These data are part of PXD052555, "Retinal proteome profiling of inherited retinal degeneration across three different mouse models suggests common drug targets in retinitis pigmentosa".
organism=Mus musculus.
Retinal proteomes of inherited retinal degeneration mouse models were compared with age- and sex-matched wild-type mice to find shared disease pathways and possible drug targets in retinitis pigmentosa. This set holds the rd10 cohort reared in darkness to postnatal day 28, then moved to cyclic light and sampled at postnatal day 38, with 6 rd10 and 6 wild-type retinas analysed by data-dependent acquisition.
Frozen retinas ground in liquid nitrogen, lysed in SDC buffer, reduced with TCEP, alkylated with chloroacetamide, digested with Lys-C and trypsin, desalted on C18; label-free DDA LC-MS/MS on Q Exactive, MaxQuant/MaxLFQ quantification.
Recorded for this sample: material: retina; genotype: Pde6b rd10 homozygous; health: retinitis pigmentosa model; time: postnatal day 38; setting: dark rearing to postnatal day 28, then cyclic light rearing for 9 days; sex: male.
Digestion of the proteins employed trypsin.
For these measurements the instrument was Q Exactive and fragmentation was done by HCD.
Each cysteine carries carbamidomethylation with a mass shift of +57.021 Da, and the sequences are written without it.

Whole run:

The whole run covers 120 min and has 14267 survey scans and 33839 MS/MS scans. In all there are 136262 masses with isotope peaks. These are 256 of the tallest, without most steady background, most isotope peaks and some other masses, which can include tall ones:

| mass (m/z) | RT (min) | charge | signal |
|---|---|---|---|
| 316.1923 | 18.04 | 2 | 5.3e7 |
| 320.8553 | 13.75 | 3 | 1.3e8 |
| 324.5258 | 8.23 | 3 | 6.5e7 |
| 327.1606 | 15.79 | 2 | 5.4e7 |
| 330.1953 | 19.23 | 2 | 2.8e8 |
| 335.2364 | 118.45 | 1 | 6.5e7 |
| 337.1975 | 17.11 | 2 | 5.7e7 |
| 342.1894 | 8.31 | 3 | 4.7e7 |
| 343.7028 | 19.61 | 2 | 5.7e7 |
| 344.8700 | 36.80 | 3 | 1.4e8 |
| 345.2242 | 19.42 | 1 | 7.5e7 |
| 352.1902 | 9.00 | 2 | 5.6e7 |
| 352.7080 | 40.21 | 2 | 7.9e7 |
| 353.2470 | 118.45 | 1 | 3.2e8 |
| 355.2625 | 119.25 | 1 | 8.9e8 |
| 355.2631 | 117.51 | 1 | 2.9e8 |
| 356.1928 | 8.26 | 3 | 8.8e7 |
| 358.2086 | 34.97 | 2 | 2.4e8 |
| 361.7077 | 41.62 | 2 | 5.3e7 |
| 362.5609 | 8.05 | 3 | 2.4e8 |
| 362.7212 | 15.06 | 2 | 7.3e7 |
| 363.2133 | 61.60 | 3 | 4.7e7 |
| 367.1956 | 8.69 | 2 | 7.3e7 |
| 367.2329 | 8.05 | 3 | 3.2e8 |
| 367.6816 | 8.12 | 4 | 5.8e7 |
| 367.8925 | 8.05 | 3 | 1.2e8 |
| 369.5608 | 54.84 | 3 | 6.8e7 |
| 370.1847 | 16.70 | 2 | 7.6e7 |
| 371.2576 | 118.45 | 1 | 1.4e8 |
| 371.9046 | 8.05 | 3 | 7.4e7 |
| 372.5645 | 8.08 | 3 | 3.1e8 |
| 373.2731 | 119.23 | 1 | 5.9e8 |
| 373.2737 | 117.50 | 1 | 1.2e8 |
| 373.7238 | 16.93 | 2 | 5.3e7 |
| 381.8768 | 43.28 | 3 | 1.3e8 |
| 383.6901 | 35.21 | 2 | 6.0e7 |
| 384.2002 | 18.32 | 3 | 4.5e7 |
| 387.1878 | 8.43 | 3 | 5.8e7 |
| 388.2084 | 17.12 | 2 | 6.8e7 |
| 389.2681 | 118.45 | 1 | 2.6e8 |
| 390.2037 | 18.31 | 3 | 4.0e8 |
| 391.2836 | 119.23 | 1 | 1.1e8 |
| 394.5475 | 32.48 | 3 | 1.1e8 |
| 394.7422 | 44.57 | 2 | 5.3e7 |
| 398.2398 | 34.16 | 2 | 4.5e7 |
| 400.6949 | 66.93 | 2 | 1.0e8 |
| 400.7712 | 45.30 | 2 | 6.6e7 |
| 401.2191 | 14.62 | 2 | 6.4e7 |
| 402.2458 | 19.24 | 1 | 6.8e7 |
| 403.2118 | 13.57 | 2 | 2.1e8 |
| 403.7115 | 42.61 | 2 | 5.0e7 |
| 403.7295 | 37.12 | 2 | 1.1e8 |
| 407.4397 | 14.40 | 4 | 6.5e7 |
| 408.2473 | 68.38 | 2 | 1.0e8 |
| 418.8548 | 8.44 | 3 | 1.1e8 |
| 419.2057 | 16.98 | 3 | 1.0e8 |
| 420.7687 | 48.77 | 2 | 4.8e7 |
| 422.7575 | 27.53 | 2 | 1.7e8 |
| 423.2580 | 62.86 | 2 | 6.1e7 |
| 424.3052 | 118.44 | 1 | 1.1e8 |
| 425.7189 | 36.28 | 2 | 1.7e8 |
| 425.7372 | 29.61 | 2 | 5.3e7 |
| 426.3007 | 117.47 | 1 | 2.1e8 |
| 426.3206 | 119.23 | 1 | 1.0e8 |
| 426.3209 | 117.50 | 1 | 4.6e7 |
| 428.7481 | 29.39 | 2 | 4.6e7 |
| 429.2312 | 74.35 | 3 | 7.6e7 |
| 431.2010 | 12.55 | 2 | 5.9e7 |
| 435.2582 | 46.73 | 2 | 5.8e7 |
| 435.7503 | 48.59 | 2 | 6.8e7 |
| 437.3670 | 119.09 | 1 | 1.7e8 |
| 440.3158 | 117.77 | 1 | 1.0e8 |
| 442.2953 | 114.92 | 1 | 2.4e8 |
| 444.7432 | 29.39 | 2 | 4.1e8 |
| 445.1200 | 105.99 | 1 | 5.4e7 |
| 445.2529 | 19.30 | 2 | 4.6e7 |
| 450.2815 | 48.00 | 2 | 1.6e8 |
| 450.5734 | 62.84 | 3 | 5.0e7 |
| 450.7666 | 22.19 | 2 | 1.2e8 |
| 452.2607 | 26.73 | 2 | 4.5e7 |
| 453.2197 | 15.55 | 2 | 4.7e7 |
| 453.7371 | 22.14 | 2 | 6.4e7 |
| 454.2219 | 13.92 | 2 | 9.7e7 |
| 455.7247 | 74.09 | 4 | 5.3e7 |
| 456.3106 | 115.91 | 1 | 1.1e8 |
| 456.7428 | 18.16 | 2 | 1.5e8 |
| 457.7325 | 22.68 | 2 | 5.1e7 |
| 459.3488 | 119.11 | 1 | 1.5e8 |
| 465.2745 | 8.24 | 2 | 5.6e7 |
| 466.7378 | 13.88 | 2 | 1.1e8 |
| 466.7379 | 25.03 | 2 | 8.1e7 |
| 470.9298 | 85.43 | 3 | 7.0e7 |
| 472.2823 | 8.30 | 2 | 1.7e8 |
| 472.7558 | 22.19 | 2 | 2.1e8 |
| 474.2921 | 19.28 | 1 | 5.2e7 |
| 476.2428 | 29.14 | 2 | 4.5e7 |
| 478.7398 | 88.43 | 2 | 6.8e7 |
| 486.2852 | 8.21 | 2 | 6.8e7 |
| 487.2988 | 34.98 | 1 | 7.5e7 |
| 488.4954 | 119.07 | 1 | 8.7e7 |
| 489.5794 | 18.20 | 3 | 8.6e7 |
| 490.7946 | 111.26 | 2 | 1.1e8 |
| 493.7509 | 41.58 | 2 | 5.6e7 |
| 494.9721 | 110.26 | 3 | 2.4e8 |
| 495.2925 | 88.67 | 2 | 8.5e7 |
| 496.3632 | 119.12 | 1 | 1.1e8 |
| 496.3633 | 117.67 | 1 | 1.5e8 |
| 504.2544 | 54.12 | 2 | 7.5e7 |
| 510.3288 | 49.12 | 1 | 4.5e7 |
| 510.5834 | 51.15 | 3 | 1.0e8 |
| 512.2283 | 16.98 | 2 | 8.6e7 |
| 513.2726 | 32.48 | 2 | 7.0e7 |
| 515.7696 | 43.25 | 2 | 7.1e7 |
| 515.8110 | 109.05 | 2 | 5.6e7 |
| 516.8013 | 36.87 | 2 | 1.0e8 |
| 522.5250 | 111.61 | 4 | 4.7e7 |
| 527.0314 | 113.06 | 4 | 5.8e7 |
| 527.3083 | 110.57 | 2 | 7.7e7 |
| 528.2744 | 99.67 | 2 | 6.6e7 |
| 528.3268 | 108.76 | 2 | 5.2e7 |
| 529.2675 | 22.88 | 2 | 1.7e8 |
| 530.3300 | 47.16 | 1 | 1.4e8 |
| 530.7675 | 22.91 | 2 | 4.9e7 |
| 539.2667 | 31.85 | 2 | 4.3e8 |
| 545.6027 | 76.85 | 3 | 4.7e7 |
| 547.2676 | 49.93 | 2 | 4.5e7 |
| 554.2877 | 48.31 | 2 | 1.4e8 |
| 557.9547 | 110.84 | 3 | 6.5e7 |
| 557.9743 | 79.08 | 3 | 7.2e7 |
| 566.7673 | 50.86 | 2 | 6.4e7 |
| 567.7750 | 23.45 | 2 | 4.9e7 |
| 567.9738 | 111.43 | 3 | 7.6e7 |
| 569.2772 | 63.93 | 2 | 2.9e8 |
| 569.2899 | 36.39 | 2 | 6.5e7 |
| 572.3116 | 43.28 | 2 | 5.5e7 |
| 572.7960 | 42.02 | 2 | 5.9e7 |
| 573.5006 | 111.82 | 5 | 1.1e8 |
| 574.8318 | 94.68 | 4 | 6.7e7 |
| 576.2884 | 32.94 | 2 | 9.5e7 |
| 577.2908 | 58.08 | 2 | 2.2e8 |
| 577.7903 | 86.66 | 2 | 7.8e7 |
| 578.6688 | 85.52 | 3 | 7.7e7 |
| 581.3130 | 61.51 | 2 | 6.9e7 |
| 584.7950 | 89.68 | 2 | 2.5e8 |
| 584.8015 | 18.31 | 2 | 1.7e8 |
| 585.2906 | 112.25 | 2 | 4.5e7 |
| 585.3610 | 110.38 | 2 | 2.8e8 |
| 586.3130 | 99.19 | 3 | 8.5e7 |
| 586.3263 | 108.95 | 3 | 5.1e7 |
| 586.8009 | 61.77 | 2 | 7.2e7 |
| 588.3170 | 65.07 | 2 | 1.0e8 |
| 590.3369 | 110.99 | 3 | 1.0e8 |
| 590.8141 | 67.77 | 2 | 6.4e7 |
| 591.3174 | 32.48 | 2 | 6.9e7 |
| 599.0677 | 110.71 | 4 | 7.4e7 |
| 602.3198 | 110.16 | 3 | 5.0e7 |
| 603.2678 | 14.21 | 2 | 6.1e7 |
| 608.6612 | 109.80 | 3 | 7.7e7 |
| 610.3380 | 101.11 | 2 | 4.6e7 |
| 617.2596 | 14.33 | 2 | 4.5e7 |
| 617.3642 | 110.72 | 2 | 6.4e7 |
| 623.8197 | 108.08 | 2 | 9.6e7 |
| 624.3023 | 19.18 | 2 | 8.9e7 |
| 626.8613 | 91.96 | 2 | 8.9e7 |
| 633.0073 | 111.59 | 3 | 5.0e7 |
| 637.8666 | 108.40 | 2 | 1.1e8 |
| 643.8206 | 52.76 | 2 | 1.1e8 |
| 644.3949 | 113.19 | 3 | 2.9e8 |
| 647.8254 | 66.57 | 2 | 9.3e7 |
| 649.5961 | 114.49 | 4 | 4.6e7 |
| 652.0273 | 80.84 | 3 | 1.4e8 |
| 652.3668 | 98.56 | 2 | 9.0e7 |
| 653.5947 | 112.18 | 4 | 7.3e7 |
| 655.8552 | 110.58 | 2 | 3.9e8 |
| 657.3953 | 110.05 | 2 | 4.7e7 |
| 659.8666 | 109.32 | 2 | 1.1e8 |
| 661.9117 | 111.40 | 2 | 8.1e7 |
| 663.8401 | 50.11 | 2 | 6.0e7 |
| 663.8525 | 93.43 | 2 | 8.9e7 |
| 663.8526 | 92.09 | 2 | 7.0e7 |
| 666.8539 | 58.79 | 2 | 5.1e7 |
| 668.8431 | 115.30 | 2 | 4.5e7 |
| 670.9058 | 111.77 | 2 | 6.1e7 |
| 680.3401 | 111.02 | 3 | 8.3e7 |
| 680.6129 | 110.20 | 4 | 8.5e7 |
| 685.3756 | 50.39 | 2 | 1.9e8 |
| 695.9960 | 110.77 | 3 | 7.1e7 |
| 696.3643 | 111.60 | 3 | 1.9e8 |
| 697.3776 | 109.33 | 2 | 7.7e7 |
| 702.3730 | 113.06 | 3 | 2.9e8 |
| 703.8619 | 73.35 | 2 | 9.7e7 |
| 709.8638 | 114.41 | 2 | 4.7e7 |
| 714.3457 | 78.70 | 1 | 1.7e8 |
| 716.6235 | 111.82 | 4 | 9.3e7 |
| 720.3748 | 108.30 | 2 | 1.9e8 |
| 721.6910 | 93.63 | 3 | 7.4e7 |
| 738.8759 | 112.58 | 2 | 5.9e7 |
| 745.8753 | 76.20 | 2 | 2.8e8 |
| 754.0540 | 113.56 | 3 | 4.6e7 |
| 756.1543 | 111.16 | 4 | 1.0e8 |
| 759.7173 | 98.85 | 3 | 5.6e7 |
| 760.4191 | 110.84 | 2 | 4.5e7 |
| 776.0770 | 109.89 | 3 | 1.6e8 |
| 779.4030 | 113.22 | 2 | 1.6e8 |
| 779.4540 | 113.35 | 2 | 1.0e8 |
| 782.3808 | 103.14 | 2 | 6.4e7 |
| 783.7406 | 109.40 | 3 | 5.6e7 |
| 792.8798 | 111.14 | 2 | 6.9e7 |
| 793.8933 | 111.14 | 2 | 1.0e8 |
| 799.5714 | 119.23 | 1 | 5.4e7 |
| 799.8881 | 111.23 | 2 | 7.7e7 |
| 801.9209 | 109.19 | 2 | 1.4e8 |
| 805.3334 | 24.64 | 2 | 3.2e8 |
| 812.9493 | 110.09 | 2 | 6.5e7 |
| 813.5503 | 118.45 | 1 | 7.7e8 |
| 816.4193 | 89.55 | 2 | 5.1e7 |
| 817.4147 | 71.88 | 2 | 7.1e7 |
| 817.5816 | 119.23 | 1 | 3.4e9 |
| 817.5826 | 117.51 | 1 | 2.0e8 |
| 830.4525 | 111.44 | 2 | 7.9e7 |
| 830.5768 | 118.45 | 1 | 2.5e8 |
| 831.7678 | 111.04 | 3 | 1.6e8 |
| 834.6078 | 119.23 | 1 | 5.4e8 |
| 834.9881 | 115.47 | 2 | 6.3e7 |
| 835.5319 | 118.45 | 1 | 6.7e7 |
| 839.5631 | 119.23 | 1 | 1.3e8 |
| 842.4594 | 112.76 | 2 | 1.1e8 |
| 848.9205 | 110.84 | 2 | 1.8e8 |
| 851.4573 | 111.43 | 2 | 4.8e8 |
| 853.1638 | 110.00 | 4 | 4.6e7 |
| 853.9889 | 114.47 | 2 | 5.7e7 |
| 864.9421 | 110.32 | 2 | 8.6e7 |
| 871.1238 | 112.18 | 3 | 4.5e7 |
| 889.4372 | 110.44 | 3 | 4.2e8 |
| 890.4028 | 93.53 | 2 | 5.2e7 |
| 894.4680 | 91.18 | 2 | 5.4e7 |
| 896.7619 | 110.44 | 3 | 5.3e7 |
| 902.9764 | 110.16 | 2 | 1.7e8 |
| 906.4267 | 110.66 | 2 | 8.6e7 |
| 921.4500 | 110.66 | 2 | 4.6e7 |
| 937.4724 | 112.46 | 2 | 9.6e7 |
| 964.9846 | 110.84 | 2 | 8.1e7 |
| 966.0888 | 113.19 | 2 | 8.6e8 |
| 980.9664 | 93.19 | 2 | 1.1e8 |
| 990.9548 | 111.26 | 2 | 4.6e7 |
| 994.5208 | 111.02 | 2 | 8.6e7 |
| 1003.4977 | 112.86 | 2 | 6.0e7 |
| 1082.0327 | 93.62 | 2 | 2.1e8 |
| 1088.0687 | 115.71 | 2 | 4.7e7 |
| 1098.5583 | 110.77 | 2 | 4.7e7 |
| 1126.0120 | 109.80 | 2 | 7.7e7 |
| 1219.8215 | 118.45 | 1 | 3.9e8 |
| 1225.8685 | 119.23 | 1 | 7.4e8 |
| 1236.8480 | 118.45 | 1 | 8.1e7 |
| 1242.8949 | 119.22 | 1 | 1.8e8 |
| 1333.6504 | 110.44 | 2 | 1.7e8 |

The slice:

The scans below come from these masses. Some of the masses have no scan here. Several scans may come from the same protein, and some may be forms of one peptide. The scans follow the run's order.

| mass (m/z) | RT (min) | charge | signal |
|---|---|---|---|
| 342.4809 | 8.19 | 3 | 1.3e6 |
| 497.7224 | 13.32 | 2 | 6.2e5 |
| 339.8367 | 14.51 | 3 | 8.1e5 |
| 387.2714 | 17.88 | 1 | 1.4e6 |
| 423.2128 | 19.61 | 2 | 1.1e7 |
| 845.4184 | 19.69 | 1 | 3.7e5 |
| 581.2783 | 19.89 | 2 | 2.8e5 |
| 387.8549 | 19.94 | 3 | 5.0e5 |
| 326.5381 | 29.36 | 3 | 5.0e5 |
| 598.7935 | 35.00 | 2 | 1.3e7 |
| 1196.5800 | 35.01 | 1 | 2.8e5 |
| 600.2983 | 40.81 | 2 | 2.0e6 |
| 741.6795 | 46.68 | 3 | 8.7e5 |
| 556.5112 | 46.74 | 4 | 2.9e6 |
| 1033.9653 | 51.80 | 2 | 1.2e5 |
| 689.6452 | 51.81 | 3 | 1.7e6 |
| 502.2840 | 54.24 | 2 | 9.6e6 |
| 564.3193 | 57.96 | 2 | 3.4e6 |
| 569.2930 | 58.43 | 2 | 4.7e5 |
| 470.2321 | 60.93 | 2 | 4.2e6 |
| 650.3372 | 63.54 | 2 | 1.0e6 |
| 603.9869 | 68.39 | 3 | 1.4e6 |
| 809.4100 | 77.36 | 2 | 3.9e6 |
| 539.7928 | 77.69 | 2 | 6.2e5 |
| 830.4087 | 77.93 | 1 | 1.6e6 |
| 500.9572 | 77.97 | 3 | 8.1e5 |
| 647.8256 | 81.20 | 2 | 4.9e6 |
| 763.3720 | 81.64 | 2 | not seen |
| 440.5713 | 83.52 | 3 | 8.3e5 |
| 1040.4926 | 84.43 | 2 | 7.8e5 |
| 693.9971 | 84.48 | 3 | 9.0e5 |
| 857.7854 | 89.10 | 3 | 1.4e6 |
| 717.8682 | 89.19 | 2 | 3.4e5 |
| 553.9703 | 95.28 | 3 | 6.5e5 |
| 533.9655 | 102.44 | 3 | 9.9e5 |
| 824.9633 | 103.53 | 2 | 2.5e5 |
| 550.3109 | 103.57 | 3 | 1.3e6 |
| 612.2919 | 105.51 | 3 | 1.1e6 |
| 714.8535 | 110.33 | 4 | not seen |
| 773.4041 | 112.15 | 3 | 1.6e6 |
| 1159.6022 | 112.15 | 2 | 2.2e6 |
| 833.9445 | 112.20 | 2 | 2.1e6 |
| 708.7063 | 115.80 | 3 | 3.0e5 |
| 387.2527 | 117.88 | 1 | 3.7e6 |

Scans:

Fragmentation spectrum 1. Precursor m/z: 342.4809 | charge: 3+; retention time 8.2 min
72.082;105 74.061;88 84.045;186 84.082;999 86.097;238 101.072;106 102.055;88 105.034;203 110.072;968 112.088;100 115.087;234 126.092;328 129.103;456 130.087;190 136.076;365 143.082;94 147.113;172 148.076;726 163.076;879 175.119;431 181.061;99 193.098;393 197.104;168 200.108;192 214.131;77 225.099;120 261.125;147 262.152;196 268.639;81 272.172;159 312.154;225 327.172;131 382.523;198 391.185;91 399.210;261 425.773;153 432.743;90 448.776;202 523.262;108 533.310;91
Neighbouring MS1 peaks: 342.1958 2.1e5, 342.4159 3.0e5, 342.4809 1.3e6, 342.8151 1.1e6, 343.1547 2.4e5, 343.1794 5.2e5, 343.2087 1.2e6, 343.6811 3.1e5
Peptide: EDPDGEHAR [strong]
Fragment annotation:
175.119: y1
391.185: y7^2
261.125: y7^3
102.055: a1
84.045: immonium E-H2O
110.072: immonium H
112.088: immonium R-NH3

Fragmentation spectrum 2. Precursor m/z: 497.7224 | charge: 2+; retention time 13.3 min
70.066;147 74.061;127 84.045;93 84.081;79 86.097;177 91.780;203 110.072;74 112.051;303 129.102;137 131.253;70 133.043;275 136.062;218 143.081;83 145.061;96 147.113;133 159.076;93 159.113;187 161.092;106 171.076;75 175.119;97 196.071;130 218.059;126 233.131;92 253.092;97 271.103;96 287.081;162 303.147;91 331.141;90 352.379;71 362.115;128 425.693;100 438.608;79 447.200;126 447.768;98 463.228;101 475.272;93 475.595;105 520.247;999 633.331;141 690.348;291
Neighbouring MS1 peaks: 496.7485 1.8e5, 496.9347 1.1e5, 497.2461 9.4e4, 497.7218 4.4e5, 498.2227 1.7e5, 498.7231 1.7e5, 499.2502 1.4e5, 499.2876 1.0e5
Peptide: GSCGIGGGSSR [very strong]
Fragment annotation:
175.119: y1
463.228: y5
520.247: y6
633.331: y7
690.348: y8
425.693: y9^2
145.061: b2
362.115: b4
287.081: b3-H2O
331.141: internal-CGI
86.097: immonium L/I
133.043: immonium C(cam)

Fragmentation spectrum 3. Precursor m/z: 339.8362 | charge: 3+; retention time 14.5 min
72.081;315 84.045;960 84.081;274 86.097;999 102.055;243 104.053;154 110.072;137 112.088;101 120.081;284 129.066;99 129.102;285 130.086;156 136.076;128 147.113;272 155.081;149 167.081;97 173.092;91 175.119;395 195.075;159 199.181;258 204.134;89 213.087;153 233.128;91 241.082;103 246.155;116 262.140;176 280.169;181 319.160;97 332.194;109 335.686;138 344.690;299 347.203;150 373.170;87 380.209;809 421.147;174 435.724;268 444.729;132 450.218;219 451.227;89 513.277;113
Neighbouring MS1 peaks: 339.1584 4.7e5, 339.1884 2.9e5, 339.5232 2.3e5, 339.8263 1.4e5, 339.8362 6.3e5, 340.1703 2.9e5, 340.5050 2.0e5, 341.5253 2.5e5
Peptide: EEAERLDR [very strong]
Fragment annotation:
175.119: y1
280.169: y4^2
344.690: y5^2
380.209: y6^2
444.729: y7^2
335.686: y5-H2O^2
435.724: y7-H2O^2
241.082: b2-H2O
102.055: a1
84.045: immonium E-H2O
86.097: immonium L/I
112.088: immonium R-NH3

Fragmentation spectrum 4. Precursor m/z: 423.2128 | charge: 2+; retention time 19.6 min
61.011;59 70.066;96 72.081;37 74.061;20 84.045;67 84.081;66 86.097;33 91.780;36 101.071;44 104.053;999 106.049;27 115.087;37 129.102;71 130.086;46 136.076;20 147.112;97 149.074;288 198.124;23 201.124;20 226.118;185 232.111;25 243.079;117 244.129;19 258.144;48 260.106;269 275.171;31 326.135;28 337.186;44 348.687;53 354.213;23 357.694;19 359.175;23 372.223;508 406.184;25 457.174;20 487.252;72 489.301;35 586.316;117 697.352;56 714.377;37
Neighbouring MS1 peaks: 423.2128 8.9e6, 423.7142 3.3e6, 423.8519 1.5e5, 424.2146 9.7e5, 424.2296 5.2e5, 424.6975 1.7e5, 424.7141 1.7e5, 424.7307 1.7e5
Peptide: MQVDPQK [very strong]
Fragment annotation:
147.112: y1
275.171: y2
372.223: y3
487.252: y4
244.129: y4^2
586.316: y5
714.377: y6
357.694: y6^2
260.106: b2
359.175: b3
129.102: y1-H2O
130.086: y1-NH3
258.144: y2-NH3
354.213: y3-H2O
697.352: y6-NH3
348.687: y6-H2O^2
243.079: b2-NH3
457.174: b4-NH3
232.111: a2
198.124: internal-PQ-CO
226.118: internal-PQ
70.066: immonium P
72.081: immonium V
84.045: immonium Q-NH3
84.081: immonium K-NH3
101.071: immonium Q
104.053: immonium M

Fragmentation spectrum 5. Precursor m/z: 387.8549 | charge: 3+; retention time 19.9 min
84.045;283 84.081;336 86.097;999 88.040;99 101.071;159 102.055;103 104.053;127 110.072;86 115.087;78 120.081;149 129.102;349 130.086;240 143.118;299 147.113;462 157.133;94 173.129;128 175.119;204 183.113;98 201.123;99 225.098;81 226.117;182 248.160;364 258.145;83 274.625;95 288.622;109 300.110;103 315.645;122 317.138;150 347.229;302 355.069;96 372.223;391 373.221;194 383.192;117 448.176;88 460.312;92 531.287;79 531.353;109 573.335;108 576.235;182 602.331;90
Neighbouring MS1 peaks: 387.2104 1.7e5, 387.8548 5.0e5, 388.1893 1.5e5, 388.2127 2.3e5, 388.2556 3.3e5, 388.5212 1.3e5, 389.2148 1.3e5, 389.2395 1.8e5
Relative to scan 4, this peptide measures about 316.13 Da heavier. The peaks in common include scan 4's y1 and y3. Moved by the same mass: scan 4's b2 to 576.235 (b4 here).
Peptide: CRMQVDPQK [very strong]
Fragment annotation:
147.113: y1
372.223: y3
317.138: b2
448.176: b3
576.235: b4
288.622: b4^2
129.102: y1-H2O
130.086: y1-NH3
258.145: y2-NH3
300.110: b2-NH3
84.045: immonium Q-NH3
84.081: immonium K-NH3
88.040: immonium D
101.071: immonium Q
104.053: immonium M

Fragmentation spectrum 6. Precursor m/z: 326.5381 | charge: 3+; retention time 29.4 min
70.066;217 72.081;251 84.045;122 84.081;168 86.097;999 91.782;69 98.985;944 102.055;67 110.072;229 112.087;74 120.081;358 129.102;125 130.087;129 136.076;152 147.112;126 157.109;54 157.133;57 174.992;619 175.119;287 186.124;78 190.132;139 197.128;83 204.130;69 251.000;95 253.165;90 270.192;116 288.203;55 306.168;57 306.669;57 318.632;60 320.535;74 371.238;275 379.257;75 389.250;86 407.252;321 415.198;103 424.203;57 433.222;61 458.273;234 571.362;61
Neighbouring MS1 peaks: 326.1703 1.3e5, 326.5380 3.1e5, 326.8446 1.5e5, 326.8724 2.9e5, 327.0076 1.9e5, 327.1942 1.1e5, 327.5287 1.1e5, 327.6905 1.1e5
Peptide: RLHLSPVR [very strong]
Fragment annotation:
175.119: y1
371.238: y3
186.124: y3^2
458.273: y4
571.362: y5
270.192: b2
407.252: b3
204.130: b3^2
157.109: y1-H2O
253.165: b2-NH3
379.257: a3
320.535: p-H2O^3
197.128: internal-PV
70.066: immonium P
72.081: immonium V
86.097: immonium L/I
110.072: immonium H
112.087: immonium R-NH3

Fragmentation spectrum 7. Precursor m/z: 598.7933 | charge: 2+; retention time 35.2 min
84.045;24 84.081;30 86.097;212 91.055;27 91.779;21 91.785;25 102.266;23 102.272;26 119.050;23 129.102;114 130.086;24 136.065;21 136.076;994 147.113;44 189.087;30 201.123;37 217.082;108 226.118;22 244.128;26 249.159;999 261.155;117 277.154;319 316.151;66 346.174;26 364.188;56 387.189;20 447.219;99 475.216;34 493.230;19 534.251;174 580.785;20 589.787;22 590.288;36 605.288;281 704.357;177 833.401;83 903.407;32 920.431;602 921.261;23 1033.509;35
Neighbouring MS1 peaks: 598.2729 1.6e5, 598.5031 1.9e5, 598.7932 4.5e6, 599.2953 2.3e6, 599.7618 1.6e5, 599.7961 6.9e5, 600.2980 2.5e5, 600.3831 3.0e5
Peptide: YLSEVASGENK [very strong]
Fragment annotation:
147.113: y1
261.155: y2
447.219: y4
534.251: y5
605.288: y6
704.357: y7
833.401: y8
920.431: y9
1033.509: y10
277.154: b2
364.188: b3
493.230: b4
129.102: y1-H2O
130.086: y1-NH3
244.128: y2-NH3
903.407: y9-NH3
346.174: b3-H2O
475.216: b4-H2O
249.159: a2
589.787: p-H2O^2
189.087: internal-SE-CO
201.123: internal-LS
217.082: internal-SE
316.151: internal-SEV
387.189: internal-SEVA
84.045: immonium E-H2O
84.081: immonium K-NH3
86.097: immonium L/I
136.076: immonium Y

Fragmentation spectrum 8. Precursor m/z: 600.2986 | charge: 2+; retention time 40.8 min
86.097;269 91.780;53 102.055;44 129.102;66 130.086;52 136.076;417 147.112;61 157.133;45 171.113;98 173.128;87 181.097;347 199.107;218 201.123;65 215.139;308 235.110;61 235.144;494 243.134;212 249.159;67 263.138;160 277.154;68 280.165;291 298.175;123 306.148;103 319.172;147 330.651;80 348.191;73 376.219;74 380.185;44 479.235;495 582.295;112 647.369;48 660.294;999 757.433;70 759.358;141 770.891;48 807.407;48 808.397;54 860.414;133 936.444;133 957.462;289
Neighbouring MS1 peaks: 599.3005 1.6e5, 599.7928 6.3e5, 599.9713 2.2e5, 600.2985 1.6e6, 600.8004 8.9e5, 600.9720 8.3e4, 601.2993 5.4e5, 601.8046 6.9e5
Peptide: LEPTVPEDSGR [very strong]
Fragment annotation:
319.172: y3
660.294: y6
330.651: y6^2
759.358: y7
380.185: y7^2
860.414: y8
957.462: y9
479.235: y9^2
243.134: b2
215.139: a2
171.113: internal-PT-CO
173.128: internal-TV-CO
181.097: internal-PT-H2O
199.107: internal-PT
201.123: internal-TV
280.165: internal-PTV-H2O
298.175: internal-PTV
86.097: immonium L/I
102.055: immonium E

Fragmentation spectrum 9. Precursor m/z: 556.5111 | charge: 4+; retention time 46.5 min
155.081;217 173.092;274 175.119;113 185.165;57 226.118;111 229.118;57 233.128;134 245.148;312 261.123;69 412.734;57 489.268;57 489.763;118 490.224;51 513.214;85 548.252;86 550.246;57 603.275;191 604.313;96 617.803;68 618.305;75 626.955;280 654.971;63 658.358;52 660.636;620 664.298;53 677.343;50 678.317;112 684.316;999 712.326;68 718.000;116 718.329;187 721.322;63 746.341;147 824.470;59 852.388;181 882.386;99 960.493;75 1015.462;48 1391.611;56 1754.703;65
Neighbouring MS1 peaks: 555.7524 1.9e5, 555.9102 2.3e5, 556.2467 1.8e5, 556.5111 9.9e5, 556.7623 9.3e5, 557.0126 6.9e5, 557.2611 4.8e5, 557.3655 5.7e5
Peptide: ATATACRPCPCPYIDASRR [very strong]
Fragment annotation:
175.119: y1
245.148: y4^2
604.313: y5
617.803: y10^2
746.341: y12^2
603.275: y14^3
626.955: y15^3
660.636: y16^3
684.316: y17^3
718.000: y18^3
173.092: b2
960.493: y8-NH3
155.081: b2-H2O
226.118: b3-H2O
229.118: internal-ID
233.128: internal-PY-CO
261.123: internal-PY
618.305: y10^2 isotope
718.329: y18^3 isotope

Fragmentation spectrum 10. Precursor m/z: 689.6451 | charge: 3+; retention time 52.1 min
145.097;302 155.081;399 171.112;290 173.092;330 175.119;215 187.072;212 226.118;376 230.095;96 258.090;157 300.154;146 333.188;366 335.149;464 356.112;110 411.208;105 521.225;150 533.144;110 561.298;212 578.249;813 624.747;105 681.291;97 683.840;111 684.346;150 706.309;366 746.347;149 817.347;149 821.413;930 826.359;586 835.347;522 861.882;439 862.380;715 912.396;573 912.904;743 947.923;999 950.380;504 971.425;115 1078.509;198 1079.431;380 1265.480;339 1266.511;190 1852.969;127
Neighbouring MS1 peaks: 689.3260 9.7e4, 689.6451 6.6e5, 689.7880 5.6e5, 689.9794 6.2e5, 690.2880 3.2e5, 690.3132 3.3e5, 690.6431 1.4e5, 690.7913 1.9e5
Peptide: ATATACRPCPCPYIDASR [very strong]
Fragment annotation:
175.119: y1
333.188: y3
561.298: y5
821.413: y7
411.208: y7^2
1078.509: y9
746.347: y12^2
826.359: y13^2
861.882: y14^2
912.396: y15^2
947.923: y16^2
173.092: b2
817.347: y13-H2O^2
155.081: b2-H2O
226.118: b3-H2O
971.425: b9-H2O
145.097: a2
187.072: internal-DA
230.095: internal-PC-CO
258.090: internal-PC
862.380: y14^2 isotope
912.904: y15^2 isotope
Probable co-eluting peptide: LGEEDEQGWCR, charge 2, m/z 689.79; its peaks: b2 171.112, b3 300.154, y2 335.149, y3 521.225, y4 578.249, y5 706.309, y6 835.347, y7 950.380, y10 1265.480

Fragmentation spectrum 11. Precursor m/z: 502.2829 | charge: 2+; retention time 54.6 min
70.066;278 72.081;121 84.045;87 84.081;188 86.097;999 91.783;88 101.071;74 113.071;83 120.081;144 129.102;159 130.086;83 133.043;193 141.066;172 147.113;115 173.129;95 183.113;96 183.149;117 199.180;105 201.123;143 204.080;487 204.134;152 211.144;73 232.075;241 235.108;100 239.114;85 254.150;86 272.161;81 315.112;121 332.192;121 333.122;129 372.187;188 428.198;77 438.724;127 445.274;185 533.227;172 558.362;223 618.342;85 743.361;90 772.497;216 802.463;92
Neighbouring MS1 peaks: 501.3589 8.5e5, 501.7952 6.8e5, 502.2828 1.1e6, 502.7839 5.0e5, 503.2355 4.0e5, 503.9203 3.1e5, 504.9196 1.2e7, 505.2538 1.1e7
Peptide: CATILLQGK [very strong]
Fragment annotation:
147.113: y1
204.134: y2
332.192: y3
445.274: y4
558.362: y5
772.497: y7
232.075: b2
333.122: b3
129.102: y1-H2O
130.086: y1-NH3
315.112: b3-H2O
428.198: b4-H2O
133.043: a1
204.080: a2
84.045: immonium Q-NH3
84.081: immonium K-NH3
86.097: immonium L/I
101.071: immonium Q

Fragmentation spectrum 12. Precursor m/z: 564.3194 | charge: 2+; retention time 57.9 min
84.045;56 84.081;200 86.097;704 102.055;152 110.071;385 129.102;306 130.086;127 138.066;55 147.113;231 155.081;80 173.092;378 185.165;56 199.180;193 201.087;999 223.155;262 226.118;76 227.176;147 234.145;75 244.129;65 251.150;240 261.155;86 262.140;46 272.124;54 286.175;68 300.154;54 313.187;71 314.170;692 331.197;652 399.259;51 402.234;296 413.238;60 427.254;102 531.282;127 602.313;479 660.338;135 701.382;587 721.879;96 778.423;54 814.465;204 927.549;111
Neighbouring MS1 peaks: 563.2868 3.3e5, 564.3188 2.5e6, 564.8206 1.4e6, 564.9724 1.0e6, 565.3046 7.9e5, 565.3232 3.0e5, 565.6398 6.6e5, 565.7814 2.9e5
Peptide: AELLVAEAPSK [very strong]
Fragment annotation:
147.113: y1
234.145: y2
331.197: y3
402.234: y4
531.282: y5
602.313: y6
701.382: y7
814.465: y8
927.549: y9
201.087: b2
314.170: b3
427.254: b4
129.102: y1-H2O
130.086: y1-NH3
313.187: y3-H2O
173.092: a2
286.175: a3
399.259: a4
199.180: internal-LL-CO
227.176: internal-LL
272.124: internal-AEA
300.154: internal-VAE
413.238: internal-LVAE
84.045: immonium E-H2O
84.081: immonium K-NH3
86.097: immonium L/I
102.055: immonium E

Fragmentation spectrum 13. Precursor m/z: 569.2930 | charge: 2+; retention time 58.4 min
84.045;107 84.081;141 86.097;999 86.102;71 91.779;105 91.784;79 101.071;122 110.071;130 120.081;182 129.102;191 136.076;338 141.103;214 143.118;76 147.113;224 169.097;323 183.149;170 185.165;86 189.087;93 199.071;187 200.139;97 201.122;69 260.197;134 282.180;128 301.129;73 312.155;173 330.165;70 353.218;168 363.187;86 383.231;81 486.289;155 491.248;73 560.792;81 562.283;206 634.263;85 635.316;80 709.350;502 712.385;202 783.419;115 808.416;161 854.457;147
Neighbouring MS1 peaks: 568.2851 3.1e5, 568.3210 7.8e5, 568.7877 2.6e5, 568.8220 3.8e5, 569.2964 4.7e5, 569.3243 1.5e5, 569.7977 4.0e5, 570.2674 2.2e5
Peptide: ESLVFAQTDK [very strong]
Fragment annotation:
147.113: y1
363.187: y3
491.248: y4
562.283: y5
709.350: y6
808.416: y7
330.165: b3
129.102: y1-H2O
199.071: b2-H2O
312.155: b3-H2O
189.087: a2
201.122: internal-SL
84.045: immonium E-H2O
84.081: immonium K-NH3
86.097: immonium L/I
101.071: immonium Q
120.081: immonium F

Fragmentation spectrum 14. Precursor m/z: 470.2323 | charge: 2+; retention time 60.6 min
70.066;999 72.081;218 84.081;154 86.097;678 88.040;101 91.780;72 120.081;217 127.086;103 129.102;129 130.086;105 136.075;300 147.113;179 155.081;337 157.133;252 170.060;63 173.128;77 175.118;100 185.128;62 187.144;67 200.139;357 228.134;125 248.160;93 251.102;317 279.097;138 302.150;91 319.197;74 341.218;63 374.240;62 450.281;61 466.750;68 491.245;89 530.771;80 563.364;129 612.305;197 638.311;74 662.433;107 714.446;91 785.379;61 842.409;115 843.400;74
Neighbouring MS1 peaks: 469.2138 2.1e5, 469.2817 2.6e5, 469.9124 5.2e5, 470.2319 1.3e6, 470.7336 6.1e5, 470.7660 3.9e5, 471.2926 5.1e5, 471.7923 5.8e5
Peptide: PGFFGDATK [very strong]
Fragment annotation:
147.113: y1
248.160: y2
319.197: y3
491.245: y5
638.311: y6
785.379: y7
842.409: y8
155.081: b2
302.150: b3
129.102: y1-H2O
130.086: y1-NH3
127.086: a2
70.066: immonium P
84.081: immonium K-NH3
88.040: immonium D
120.081: immonium F

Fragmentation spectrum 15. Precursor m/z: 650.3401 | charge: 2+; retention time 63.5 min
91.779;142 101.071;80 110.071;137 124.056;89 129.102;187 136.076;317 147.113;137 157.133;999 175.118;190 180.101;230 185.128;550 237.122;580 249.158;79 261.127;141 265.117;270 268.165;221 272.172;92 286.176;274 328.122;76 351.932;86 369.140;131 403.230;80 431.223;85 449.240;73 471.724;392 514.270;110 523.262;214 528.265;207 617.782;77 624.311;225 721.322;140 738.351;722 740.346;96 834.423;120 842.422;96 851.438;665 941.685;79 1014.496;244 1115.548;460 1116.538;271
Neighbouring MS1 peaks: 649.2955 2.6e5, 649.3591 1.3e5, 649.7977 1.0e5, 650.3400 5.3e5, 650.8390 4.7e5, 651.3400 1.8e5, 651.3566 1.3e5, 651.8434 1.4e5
Peptide: AITYLNTGYQR [very strong]
Fragment annotation:
175.118: y1
523.262: y4
624.311: y5
738.351: y6
851.438: y7
1014.496: y8
1115.548: y9
185.128: b2
286.176: b3
449.240: b4
721.322: y6-NH3
268.165: b3-H2O
431.223: b4-H2O
157.133: a2
237.122: internal-TY-CO
265.117: internal-TY
101.071: immonium Q
136.076: immonium Y

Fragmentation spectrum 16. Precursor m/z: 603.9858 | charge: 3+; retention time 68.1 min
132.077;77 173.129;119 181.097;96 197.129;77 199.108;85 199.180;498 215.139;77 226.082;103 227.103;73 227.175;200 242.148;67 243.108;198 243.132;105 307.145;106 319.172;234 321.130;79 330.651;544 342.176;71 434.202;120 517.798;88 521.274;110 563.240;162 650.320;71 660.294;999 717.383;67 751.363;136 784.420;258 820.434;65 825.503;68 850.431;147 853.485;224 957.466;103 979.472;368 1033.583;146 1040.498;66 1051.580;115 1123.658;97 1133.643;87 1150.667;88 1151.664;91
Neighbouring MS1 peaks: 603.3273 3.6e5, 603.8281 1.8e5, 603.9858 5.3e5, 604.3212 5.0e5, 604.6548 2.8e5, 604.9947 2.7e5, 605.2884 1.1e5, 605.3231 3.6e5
Compared with scan 8, this peptide measures about 610.35 Da heavier. Shared peaks include that scan's y3, y6, y6^2 and y9. Moved by the same mass, divided by the ion's charge: scan 8's b2 to 853.485 (b7 here), y9^2 to 784.420 (y14^2 here).
Peptide: NQVLRLEPTVPEDSGR [very strong]
Fragment annotation:
319.172: y3
434.202: y4
563.240: y5
660.294: y6
330.651: y6^2
957.466: y9
784.420: y14^2
243.108: b2
342.176: b3
853.485: b7
1051.580: b9
1150.667: b10
226.082: b2-NH3
1033.583: b9-H2O
1133.643: b10-NH3
181.097: internal-PT-H2O
197.129: internal-VP
199.108: internal-PT
215.139: internal-LE-CO
227.103: internal-EP
243.132: internal-LE
1151.664: b10 isotope
Probable co-eluting peptide: LIEVTETICK, charge 2, m/z 603.33; its peaks: b2 227.175, y2 307.145, y4 521.274, y5 650.320, y6 751.363, y7 850.431, y8 979.472

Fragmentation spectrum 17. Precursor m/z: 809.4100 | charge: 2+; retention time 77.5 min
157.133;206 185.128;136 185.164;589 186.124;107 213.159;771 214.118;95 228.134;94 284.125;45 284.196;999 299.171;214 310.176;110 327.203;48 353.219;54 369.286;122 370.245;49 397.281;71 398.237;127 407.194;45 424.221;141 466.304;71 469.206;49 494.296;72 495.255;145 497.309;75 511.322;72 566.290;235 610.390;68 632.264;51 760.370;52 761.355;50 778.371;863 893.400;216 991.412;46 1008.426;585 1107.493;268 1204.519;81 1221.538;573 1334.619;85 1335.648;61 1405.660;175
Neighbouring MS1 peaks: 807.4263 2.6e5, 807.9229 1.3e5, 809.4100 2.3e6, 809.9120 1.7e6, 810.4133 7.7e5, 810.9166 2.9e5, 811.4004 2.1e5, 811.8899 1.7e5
Peptide: VIAINVDDPDAANYK [very strong]
Fragment annotation:
310.176: y2
424.221: y3
495.255: y4
566.290: y5
778.371: y7
893.400: y8
1008.426: y9
1107.493: y10
1221.538: y11
1334.619: y12
1405.660: y13
213.159: b2
284.196: b3
397.281: b4
511.322: b5
610.390: b6
407.194: y3-NH3
1204.519: y11-NH3
494.296: b5-NH3
185.164: a2
369.286: a4
157.133: internal-IA-CO
185.128: internal-IA
186.124: internal-NV-CO
214.118: internal-NV
228.134: internal-IN
284.125: internal-PDA
299.171: internal-AIN
327.203: internal-INV
398.237: internal-AINV
469.206: internal-PDAAN
632.264: internal-PDAANY

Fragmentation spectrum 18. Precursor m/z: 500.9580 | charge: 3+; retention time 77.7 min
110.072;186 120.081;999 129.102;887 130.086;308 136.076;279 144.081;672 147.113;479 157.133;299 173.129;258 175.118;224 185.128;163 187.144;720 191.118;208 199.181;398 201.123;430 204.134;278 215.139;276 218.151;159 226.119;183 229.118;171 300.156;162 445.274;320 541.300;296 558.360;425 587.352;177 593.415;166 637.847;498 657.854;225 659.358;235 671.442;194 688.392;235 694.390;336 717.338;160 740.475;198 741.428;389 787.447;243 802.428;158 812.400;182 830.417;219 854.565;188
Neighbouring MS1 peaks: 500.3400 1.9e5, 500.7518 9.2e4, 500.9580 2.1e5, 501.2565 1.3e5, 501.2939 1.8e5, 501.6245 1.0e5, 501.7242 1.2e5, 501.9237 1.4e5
Relative to scan 11, this peptide measures about 497.30 Da heavier. Shared peaks include that scan's y1, y2, y4 and y5. Moved by the same mass: scan 11's b3 to 830.417 (b7 here).
Peptide: ILDRCATILLQGK [very strong]
Fragment annotation:
147.113: y1
204.134: y2
445.274: y4
558.360: y5
671.442: y6
637.847: y11^2
694.390: y12^2
830.417: b7
129.102: y1-H2O
130.086: y1-NH3
812.400: b7-H2O
199.181: a2
802.428: a7

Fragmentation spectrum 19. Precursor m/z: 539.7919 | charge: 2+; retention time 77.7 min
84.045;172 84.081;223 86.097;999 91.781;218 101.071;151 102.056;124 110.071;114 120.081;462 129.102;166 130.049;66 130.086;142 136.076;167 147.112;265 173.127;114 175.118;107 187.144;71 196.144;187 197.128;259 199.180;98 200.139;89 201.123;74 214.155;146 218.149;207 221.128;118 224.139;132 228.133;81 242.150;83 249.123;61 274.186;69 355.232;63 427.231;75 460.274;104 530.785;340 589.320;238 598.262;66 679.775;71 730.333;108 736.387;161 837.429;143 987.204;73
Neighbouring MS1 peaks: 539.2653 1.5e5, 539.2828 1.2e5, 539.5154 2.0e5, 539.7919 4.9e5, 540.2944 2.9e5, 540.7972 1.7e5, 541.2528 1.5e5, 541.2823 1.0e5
Peptide: QLTFEEIAK [very strong]
Fragment annotation:
147.112: y1
218.149: y2
460.274: y4
589.320: y5
736.387: y6
837.429: y7
242.150: b2
129.102: y1-H2O
130.086: y1-NH3
200.139: y2-H2O
201.123: y2-NH3
224.139: b2-H2O
730.333: b6-H2O
101.071: a1
214.155: a2
530.785: p-H2O^2
221.128: internal-TF-CO
249.123: internal-TF
84.045: immonium E-H2O
84.081: immonium K-NH3
86.097: immonium L/I
102.056: immonium E
120.081: immonium F

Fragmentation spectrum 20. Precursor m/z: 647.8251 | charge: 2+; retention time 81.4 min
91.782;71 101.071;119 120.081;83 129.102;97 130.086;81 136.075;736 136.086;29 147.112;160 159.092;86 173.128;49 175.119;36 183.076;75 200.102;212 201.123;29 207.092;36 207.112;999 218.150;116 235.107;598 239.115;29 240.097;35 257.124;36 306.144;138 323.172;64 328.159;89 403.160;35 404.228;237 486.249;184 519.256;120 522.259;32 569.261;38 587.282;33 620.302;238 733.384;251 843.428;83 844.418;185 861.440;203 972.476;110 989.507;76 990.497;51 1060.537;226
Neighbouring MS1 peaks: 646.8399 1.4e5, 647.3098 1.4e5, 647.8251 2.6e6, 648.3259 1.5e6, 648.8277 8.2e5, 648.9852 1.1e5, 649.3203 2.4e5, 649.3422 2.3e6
Peptide: AYAQQLTDWAK [very strong]
Fragment annotation:
147.112: y1
218.150: y2
404.228: y3
519.256: y4
620.302: y5
733.384: y6
861.440: y7
989.507: y8
1060.537: y9
235.107: b2
306.144: b3
129.102: y1-H2O
130.086: y1-NH3
201.123: y2-NH3
843.428: y7-H2O
844.418: y7-NH3
972.476: y8-NH3
486.249: y8-H2O^2
522.259: y9-NH3^2
207.112: a2
200.102: internal-AQ
257.124: internal-QQ
328.159: internal-AQQ
403.160: internal-TDW
101.071: immonium Q
136.075: immonium Y
159.092: immonium W

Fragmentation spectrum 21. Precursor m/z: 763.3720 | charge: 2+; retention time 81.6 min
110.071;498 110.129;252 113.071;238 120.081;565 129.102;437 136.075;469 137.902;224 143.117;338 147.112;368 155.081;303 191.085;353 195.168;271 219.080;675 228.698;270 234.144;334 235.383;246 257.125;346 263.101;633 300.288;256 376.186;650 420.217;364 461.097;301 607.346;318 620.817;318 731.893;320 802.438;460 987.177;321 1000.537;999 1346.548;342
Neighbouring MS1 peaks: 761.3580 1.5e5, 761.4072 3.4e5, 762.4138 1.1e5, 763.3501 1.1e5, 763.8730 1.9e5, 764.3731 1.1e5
Peptide: M(+15.99)ASGYPTPAITWSK [strong]
Fragment annotation:
147.112: y1
234.144: y2
420.217: y3
802.438: y7
1000.537: y9
219.080: b2
129.102: y1-H2O
155.081: b2-CH4SO
191.085: a2
136.075: immonium Y

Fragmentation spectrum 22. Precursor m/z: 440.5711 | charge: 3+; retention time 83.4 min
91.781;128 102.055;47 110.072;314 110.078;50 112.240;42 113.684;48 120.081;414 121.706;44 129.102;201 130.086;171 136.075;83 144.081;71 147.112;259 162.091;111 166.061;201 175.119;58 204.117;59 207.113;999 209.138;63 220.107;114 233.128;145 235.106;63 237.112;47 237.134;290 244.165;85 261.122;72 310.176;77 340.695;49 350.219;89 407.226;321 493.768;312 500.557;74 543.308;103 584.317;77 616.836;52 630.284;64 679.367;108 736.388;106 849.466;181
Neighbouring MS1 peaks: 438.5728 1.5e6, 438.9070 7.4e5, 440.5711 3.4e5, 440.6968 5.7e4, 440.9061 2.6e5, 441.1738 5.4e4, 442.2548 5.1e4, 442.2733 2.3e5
Peptide: SFVHLESLPYK [very strong]
Fragment annotation:
147.112: y1
310.176: y2
407.226: y3
204.117: y3^2
736.388: y6
849.466: y7
493.768: y8^2
543.308: y9^2
616.836: y10^2
235.106: b2
584.317: b5
129.102: y1-H2O
130.086: y1-NH3
207.113: a2
209.138: internal-VH-CO
233.128: internal-PY-CO
237.134: internal-VH
261.122: internal-PY
350.219: internal-VHL
102.055: immonium E
110.072: immonium H
120.081: immonium F
136.075: immonium Y

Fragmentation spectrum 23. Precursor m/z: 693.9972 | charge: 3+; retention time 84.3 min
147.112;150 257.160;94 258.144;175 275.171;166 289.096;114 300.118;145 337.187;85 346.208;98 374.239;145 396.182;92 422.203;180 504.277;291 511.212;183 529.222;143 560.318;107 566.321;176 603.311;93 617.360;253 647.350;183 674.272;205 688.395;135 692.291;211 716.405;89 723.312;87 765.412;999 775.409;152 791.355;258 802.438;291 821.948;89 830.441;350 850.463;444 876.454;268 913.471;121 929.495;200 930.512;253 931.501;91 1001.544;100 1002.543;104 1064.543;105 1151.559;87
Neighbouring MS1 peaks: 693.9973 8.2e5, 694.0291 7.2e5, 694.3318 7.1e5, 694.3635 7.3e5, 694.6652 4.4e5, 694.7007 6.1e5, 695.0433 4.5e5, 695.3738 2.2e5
Peptide: PSDAGTYVCQAQNALGTAQK [very strong]
Fragment annotation:
147.112: y1
275.171: y2
346.208: y3
504.277: y5
617.360: y6
688.395: y7
802.438: y8
1001.544: y10
300.118: b3
529.222: b6
692.291: b7
791.355: b8
257.160: y2-H2O
258.144: y2-NH3
913.471: y9-NH3
511.212: b6-H2O
674.272: b7-H2O
289.096: internal-CQ
1002.543: y10 isotope

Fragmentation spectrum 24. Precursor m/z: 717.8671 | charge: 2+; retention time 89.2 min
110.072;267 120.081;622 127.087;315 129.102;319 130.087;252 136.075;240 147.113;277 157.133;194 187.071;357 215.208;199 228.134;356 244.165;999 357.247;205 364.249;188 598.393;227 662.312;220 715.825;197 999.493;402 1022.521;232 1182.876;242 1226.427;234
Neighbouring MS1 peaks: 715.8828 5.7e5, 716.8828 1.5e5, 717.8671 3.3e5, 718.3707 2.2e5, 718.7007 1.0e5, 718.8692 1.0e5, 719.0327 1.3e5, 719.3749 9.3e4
Peptide: GEVQM(+15.99)EFIQLPK [strong]
Fragment annotation:
147.113: y1
244.165: y2
357.247: y3
598.393: y5
187.071: b2
129.102: y1-H2O
130.087: y1-NH3
228.134: internal-VQ
120.081: immonium F

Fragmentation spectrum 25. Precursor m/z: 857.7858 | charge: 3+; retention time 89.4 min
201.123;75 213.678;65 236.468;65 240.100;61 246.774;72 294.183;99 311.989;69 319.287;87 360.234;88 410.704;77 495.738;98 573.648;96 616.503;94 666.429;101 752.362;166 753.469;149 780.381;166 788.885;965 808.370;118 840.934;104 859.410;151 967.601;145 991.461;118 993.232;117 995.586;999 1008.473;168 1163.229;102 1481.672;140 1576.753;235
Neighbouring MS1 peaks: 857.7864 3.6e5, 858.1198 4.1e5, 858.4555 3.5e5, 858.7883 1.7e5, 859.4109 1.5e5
Peptide: LRSPVISIEPPSSTVQQGQDASFK [strong]
Fragment annotation:
294.183: y2
752.362: y7
1008.473: y9
1576.753: y15
788.885: y15^2
666.429: b6
753.469: b7
995.586: b9
991.461: y9-NH3
495.738: y9-H2O^2
780.381: y15-NH3^2
201.123: internal-IS

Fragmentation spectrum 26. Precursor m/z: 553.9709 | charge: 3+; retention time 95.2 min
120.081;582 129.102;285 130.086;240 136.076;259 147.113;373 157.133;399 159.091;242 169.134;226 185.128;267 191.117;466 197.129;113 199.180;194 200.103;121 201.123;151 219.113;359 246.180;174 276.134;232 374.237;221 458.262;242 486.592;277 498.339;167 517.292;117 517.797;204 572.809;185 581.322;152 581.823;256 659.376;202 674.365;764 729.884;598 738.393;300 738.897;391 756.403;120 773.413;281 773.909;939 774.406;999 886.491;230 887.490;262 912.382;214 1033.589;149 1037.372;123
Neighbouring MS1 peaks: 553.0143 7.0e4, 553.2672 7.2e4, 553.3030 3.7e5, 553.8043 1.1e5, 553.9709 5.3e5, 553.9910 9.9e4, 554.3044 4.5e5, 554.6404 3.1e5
Peptide: IAQWQNFRLEGGLK [very strong]
Fragment annotation:
147.113: y1
374.237: y4
1033.589: y9
517.292: y9^2
581.322: y10^2
674.365: y11^2
738.393: y12^2
773.909: y13^2
185.128: b2
129.102: y1-H2O
130.086: y1-NH3
572.809: y10-NH3^2
729.884: y12-NH3^2
157.133: a2
200.103: internal-AQ
120.081: immonium F
159.091: immonium W
738.897: y12^2 isotope
774.406: y13^2 isotope

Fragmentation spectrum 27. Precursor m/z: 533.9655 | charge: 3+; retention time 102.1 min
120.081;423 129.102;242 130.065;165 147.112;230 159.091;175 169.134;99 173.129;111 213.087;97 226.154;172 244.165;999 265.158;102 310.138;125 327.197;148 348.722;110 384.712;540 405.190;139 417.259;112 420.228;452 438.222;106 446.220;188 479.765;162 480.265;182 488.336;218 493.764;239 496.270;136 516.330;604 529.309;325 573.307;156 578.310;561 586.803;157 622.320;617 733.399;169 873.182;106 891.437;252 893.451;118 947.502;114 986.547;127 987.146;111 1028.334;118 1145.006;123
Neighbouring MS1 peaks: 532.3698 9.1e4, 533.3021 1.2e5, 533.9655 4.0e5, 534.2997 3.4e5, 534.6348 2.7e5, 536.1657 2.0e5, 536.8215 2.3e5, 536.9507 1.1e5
Peptide: RFLVHDAFWALPK [very strong]
Fragment annotation:
147.112: y1
244.165: y2
947.502: y8
417.259: b3
516.330: b4
327.197: b5^2
384.712: b6^2
420.228: b7^2
493.764: b8^2
586.803: b9^2
622.320: b10^2
129.102: y1-H2O
226.154: y2-H2O
488.336: a4
405.190: internal-AFW
120.081: immonium F
159.091: immonium W

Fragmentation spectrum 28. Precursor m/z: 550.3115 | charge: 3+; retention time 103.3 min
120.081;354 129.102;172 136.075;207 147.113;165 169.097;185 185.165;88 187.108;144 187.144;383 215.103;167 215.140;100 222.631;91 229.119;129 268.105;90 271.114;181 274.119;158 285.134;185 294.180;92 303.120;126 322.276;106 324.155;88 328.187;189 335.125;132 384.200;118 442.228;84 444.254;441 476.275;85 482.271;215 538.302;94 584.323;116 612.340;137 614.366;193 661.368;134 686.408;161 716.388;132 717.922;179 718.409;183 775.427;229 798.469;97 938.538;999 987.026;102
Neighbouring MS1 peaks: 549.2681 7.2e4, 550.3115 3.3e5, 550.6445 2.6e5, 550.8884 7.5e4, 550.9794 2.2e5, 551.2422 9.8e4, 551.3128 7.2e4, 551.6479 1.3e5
Peptide: VDLVFHPNIGLPATR [very strong]
Fragment annotation:
444.254: y4
222.631: y4^2
614.366: y6
938.538: y9
538.302: y10^2
661.368: y12^2
717.922: y13^2
775.427: y14^2
215.103: b2
328.187: b3
187.108: a2
169.097: internal-PA
229.119: internal-DL
285.134: internal-FH
384.200: internal-VFH
120.081: immonium F

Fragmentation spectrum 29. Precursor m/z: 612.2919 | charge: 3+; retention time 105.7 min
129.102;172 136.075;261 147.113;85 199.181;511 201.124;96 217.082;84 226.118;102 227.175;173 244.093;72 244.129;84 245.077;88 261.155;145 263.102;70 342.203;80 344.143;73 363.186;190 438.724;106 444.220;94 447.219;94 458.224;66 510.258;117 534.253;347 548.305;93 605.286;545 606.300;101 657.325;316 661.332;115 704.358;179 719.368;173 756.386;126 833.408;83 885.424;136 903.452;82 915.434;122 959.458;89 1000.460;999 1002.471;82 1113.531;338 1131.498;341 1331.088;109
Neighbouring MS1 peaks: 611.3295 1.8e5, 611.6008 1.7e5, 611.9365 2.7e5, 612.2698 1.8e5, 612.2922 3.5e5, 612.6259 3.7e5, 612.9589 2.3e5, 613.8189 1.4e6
Compared with scan 7, the neutral mass is about 638.28 Da heavier. The peaks in common include that scan's y1, y2, y4, y5, y6, y7 and y8. Shifted by that mass: that scan's b2 to 915.434 (b7 here), b3 to 1002.471 (b8 here), b4 to 1131.498 (b9 here).
Peptide: GDYFRYLSEVASGENK [very strong]
Fragment annotation:
147.113: y1
261.155: y2
447.219: y4
534.253: y5
605.286: y6
704.358: y7
833.408: y8
915.434: b7
458.224: b7^2
1002.471: b8
1131.498: b9
129.102: y1-H2O
244.129: y2-NH3
136.075: immonium Y

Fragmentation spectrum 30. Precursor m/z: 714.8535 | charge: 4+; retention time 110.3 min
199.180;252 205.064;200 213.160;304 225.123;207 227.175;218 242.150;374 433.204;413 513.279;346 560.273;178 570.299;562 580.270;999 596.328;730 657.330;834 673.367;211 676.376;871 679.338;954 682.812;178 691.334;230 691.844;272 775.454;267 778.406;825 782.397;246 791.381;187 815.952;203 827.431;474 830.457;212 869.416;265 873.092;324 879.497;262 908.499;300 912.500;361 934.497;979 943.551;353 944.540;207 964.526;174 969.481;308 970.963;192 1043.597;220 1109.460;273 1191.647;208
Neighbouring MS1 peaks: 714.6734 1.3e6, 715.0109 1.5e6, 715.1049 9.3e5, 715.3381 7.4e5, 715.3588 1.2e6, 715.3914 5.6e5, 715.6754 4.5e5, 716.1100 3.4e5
Peptide: no reliable match

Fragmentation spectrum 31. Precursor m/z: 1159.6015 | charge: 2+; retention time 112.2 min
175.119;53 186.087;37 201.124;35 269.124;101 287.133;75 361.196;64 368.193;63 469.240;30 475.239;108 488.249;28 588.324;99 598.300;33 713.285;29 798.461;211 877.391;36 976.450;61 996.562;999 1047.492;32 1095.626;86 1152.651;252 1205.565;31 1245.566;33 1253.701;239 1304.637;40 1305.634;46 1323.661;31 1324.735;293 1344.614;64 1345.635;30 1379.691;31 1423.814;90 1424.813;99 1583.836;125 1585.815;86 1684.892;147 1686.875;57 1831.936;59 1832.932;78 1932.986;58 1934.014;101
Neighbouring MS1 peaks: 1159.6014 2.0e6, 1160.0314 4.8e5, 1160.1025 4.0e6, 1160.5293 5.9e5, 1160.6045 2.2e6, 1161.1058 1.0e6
Peptide: GQTVTFTCVATGVPTPIINWR [very strong]
Fragment annotation:
175.119: y1
361.196: y2
475.239: y3
588.324: y4
798.461: y6
996.562: y8
1095.626: y9
1152.651: y10
1253.701: y11
1324.735: y12
1423.814: y13
1583.836: y14
1684.892: y15
1831.936: y16
1932.986: y17
186.087: b2
287.133: b3
269.124: b3-H2O
368.193: b4-H2O
469.240: b5-H2O
877.391: b8-H2O
976.450: b9-H2O
1047.492: b10-H2O
1205.565: b12-H2O
1304.637: b13-H2O
201.124: internal-TV
1305.634: b13-H2O isotope
1424.813: y13 isotope
1832.932: y16 isotope

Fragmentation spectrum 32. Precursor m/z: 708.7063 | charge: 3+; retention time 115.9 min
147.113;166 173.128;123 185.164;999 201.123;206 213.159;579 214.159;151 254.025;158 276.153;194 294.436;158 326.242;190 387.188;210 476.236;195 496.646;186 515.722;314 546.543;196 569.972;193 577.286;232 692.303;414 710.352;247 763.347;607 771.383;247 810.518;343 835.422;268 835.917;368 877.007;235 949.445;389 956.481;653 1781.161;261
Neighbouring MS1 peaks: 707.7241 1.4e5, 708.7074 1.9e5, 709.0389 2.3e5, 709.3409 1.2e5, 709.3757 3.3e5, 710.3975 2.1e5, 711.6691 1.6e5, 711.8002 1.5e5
Peptide: not identified

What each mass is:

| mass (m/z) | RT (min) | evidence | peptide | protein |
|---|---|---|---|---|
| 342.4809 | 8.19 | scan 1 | EDPDGEHAR | Hnrnpm |
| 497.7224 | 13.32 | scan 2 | GSCGIGGGSSR | Krt14 (or a close relative), a contaminant |
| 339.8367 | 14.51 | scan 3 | EEAERLDR | Rdx |
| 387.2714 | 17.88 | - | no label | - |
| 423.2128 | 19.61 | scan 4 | MQVDPQK | Slc25a3 |
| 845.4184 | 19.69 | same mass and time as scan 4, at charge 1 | MQVDPQK | Slc25a3 |
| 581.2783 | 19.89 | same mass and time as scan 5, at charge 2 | CRMQVDPQK | Slc25a3 |
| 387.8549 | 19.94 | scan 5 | CRMQVDPQK | Slc25a3 |
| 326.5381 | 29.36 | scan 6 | RLHLSPVR | Lrpap1 |
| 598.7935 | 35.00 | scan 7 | YLSEVASGENK | Ywhab |
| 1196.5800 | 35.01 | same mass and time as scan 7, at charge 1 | YLSEVASGENK | Ywhab |
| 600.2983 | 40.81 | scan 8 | LEPTVPEDSGR | Hspg2 |
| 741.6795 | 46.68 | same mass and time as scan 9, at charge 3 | ATATACRPCPCPYIDASRR | Hspg2 |
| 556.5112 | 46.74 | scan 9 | ATATACRPCPCPYIDASRR | Hspg2 |
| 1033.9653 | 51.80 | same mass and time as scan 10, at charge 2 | ATATACRPCPCPYIDASR | Hspg2 |
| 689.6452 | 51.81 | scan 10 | ATATACRPCPCPYIDASR | Hspg2 |
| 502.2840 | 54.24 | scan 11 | CATILLQGK | Atp1a3 |
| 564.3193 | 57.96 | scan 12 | AELLVAEAPSK | Hspg2 |
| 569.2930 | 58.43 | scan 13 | ESLVFAQTDK | A2m |
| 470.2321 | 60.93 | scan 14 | PGFFGDATK | Hspg2 |
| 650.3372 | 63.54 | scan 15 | AITYLNTGYQR | A2m |
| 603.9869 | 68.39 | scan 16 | NQVLRLEPTVPEDSGR | a variant or close relative of Hspg2 |
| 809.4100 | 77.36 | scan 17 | VIAINVDDPDAANYK | Ppa1 |
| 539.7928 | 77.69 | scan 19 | QLTFEEIAK | Psmd13 |
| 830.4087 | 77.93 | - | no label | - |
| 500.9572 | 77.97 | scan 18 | ILDRCATILLQGK | Atp1a3 |
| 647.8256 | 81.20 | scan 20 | AYAQQLTDWAK | Pacsin1 |
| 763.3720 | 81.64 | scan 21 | M(+15.99)ASGYPTPAITWSK | Hspg2 |
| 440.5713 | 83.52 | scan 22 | SFVHLESLPYK | A2m |
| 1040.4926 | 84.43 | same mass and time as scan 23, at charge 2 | PSDAGTYVCQAQNALGTAQK | Hspg2 |
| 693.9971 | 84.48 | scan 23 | PSDAGTYVCQAQNALGTAQK | Hspg2 |
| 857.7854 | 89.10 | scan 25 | LRSPVISIEPPSSTVQQGQDASFK | Hspg2 |
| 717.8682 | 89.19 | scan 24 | GEVQM(+15.99)EFIQLPK | Map2 |
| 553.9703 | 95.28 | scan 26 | IAQWQNFRLEGGLK | A2m |
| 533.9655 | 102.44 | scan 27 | RFLVHDAFWALPK | Hspg2 |
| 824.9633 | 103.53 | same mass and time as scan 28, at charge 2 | VDLVFHPNIGLPATR | A2m |
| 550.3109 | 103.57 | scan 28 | VDLVFHPNIGLPATR | A2m |
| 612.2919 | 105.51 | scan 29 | GDYFRYLSEVASGENK | Ywhab |
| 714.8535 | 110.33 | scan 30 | no label | - |
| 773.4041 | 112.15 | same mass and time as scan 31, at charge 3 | GQTVTFTCVATGVPTPIINWR | Hspg2 |
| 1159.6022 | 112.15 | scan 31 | GQTVTFTCVATGVPTPIINWR | Hspg2 |
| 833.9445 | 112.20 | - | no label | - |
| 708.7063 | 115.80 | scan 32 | no label | - |
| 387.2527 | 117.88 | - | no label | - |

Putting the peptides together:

- Scans 4 and 5: 2 peptides of Solute carrier family 25 member 3 (Slc25a3, Q8VEM8). These scans cover residues 86-94 of its 357 residues.
- Scans 7 and 29: 2 peptides of 14-3-3 protein beta/alpha (Ywhab, Q9CQV8). These scans cover residues 125-140 of its 246 residues.
- Scans 8, 9, 10, 12, 14, 16, 21, 23, 25, 27 and 31: 11 peptides of Basement membrane-specific heparan sulfate proteoglycan core protein (Hspg2, Q05793) or of its close relatives.
- Scans 11 and 18: 2 peptides of Sodium/potassium-transporting ATPase subunit alpha-3 (Atp1a3, Q6PIC6). These scans cover residues 504-516 of its 1013 residues.
- Scans 13, 15, 22, 26 and 28: 5 peptides of Alpha-2-macroglobulin-P (A2m, Q6GQT1). These scans cover residues 132-141, 181-194, 463-473, 574-588 and 1004-1014 of its 1474 residues.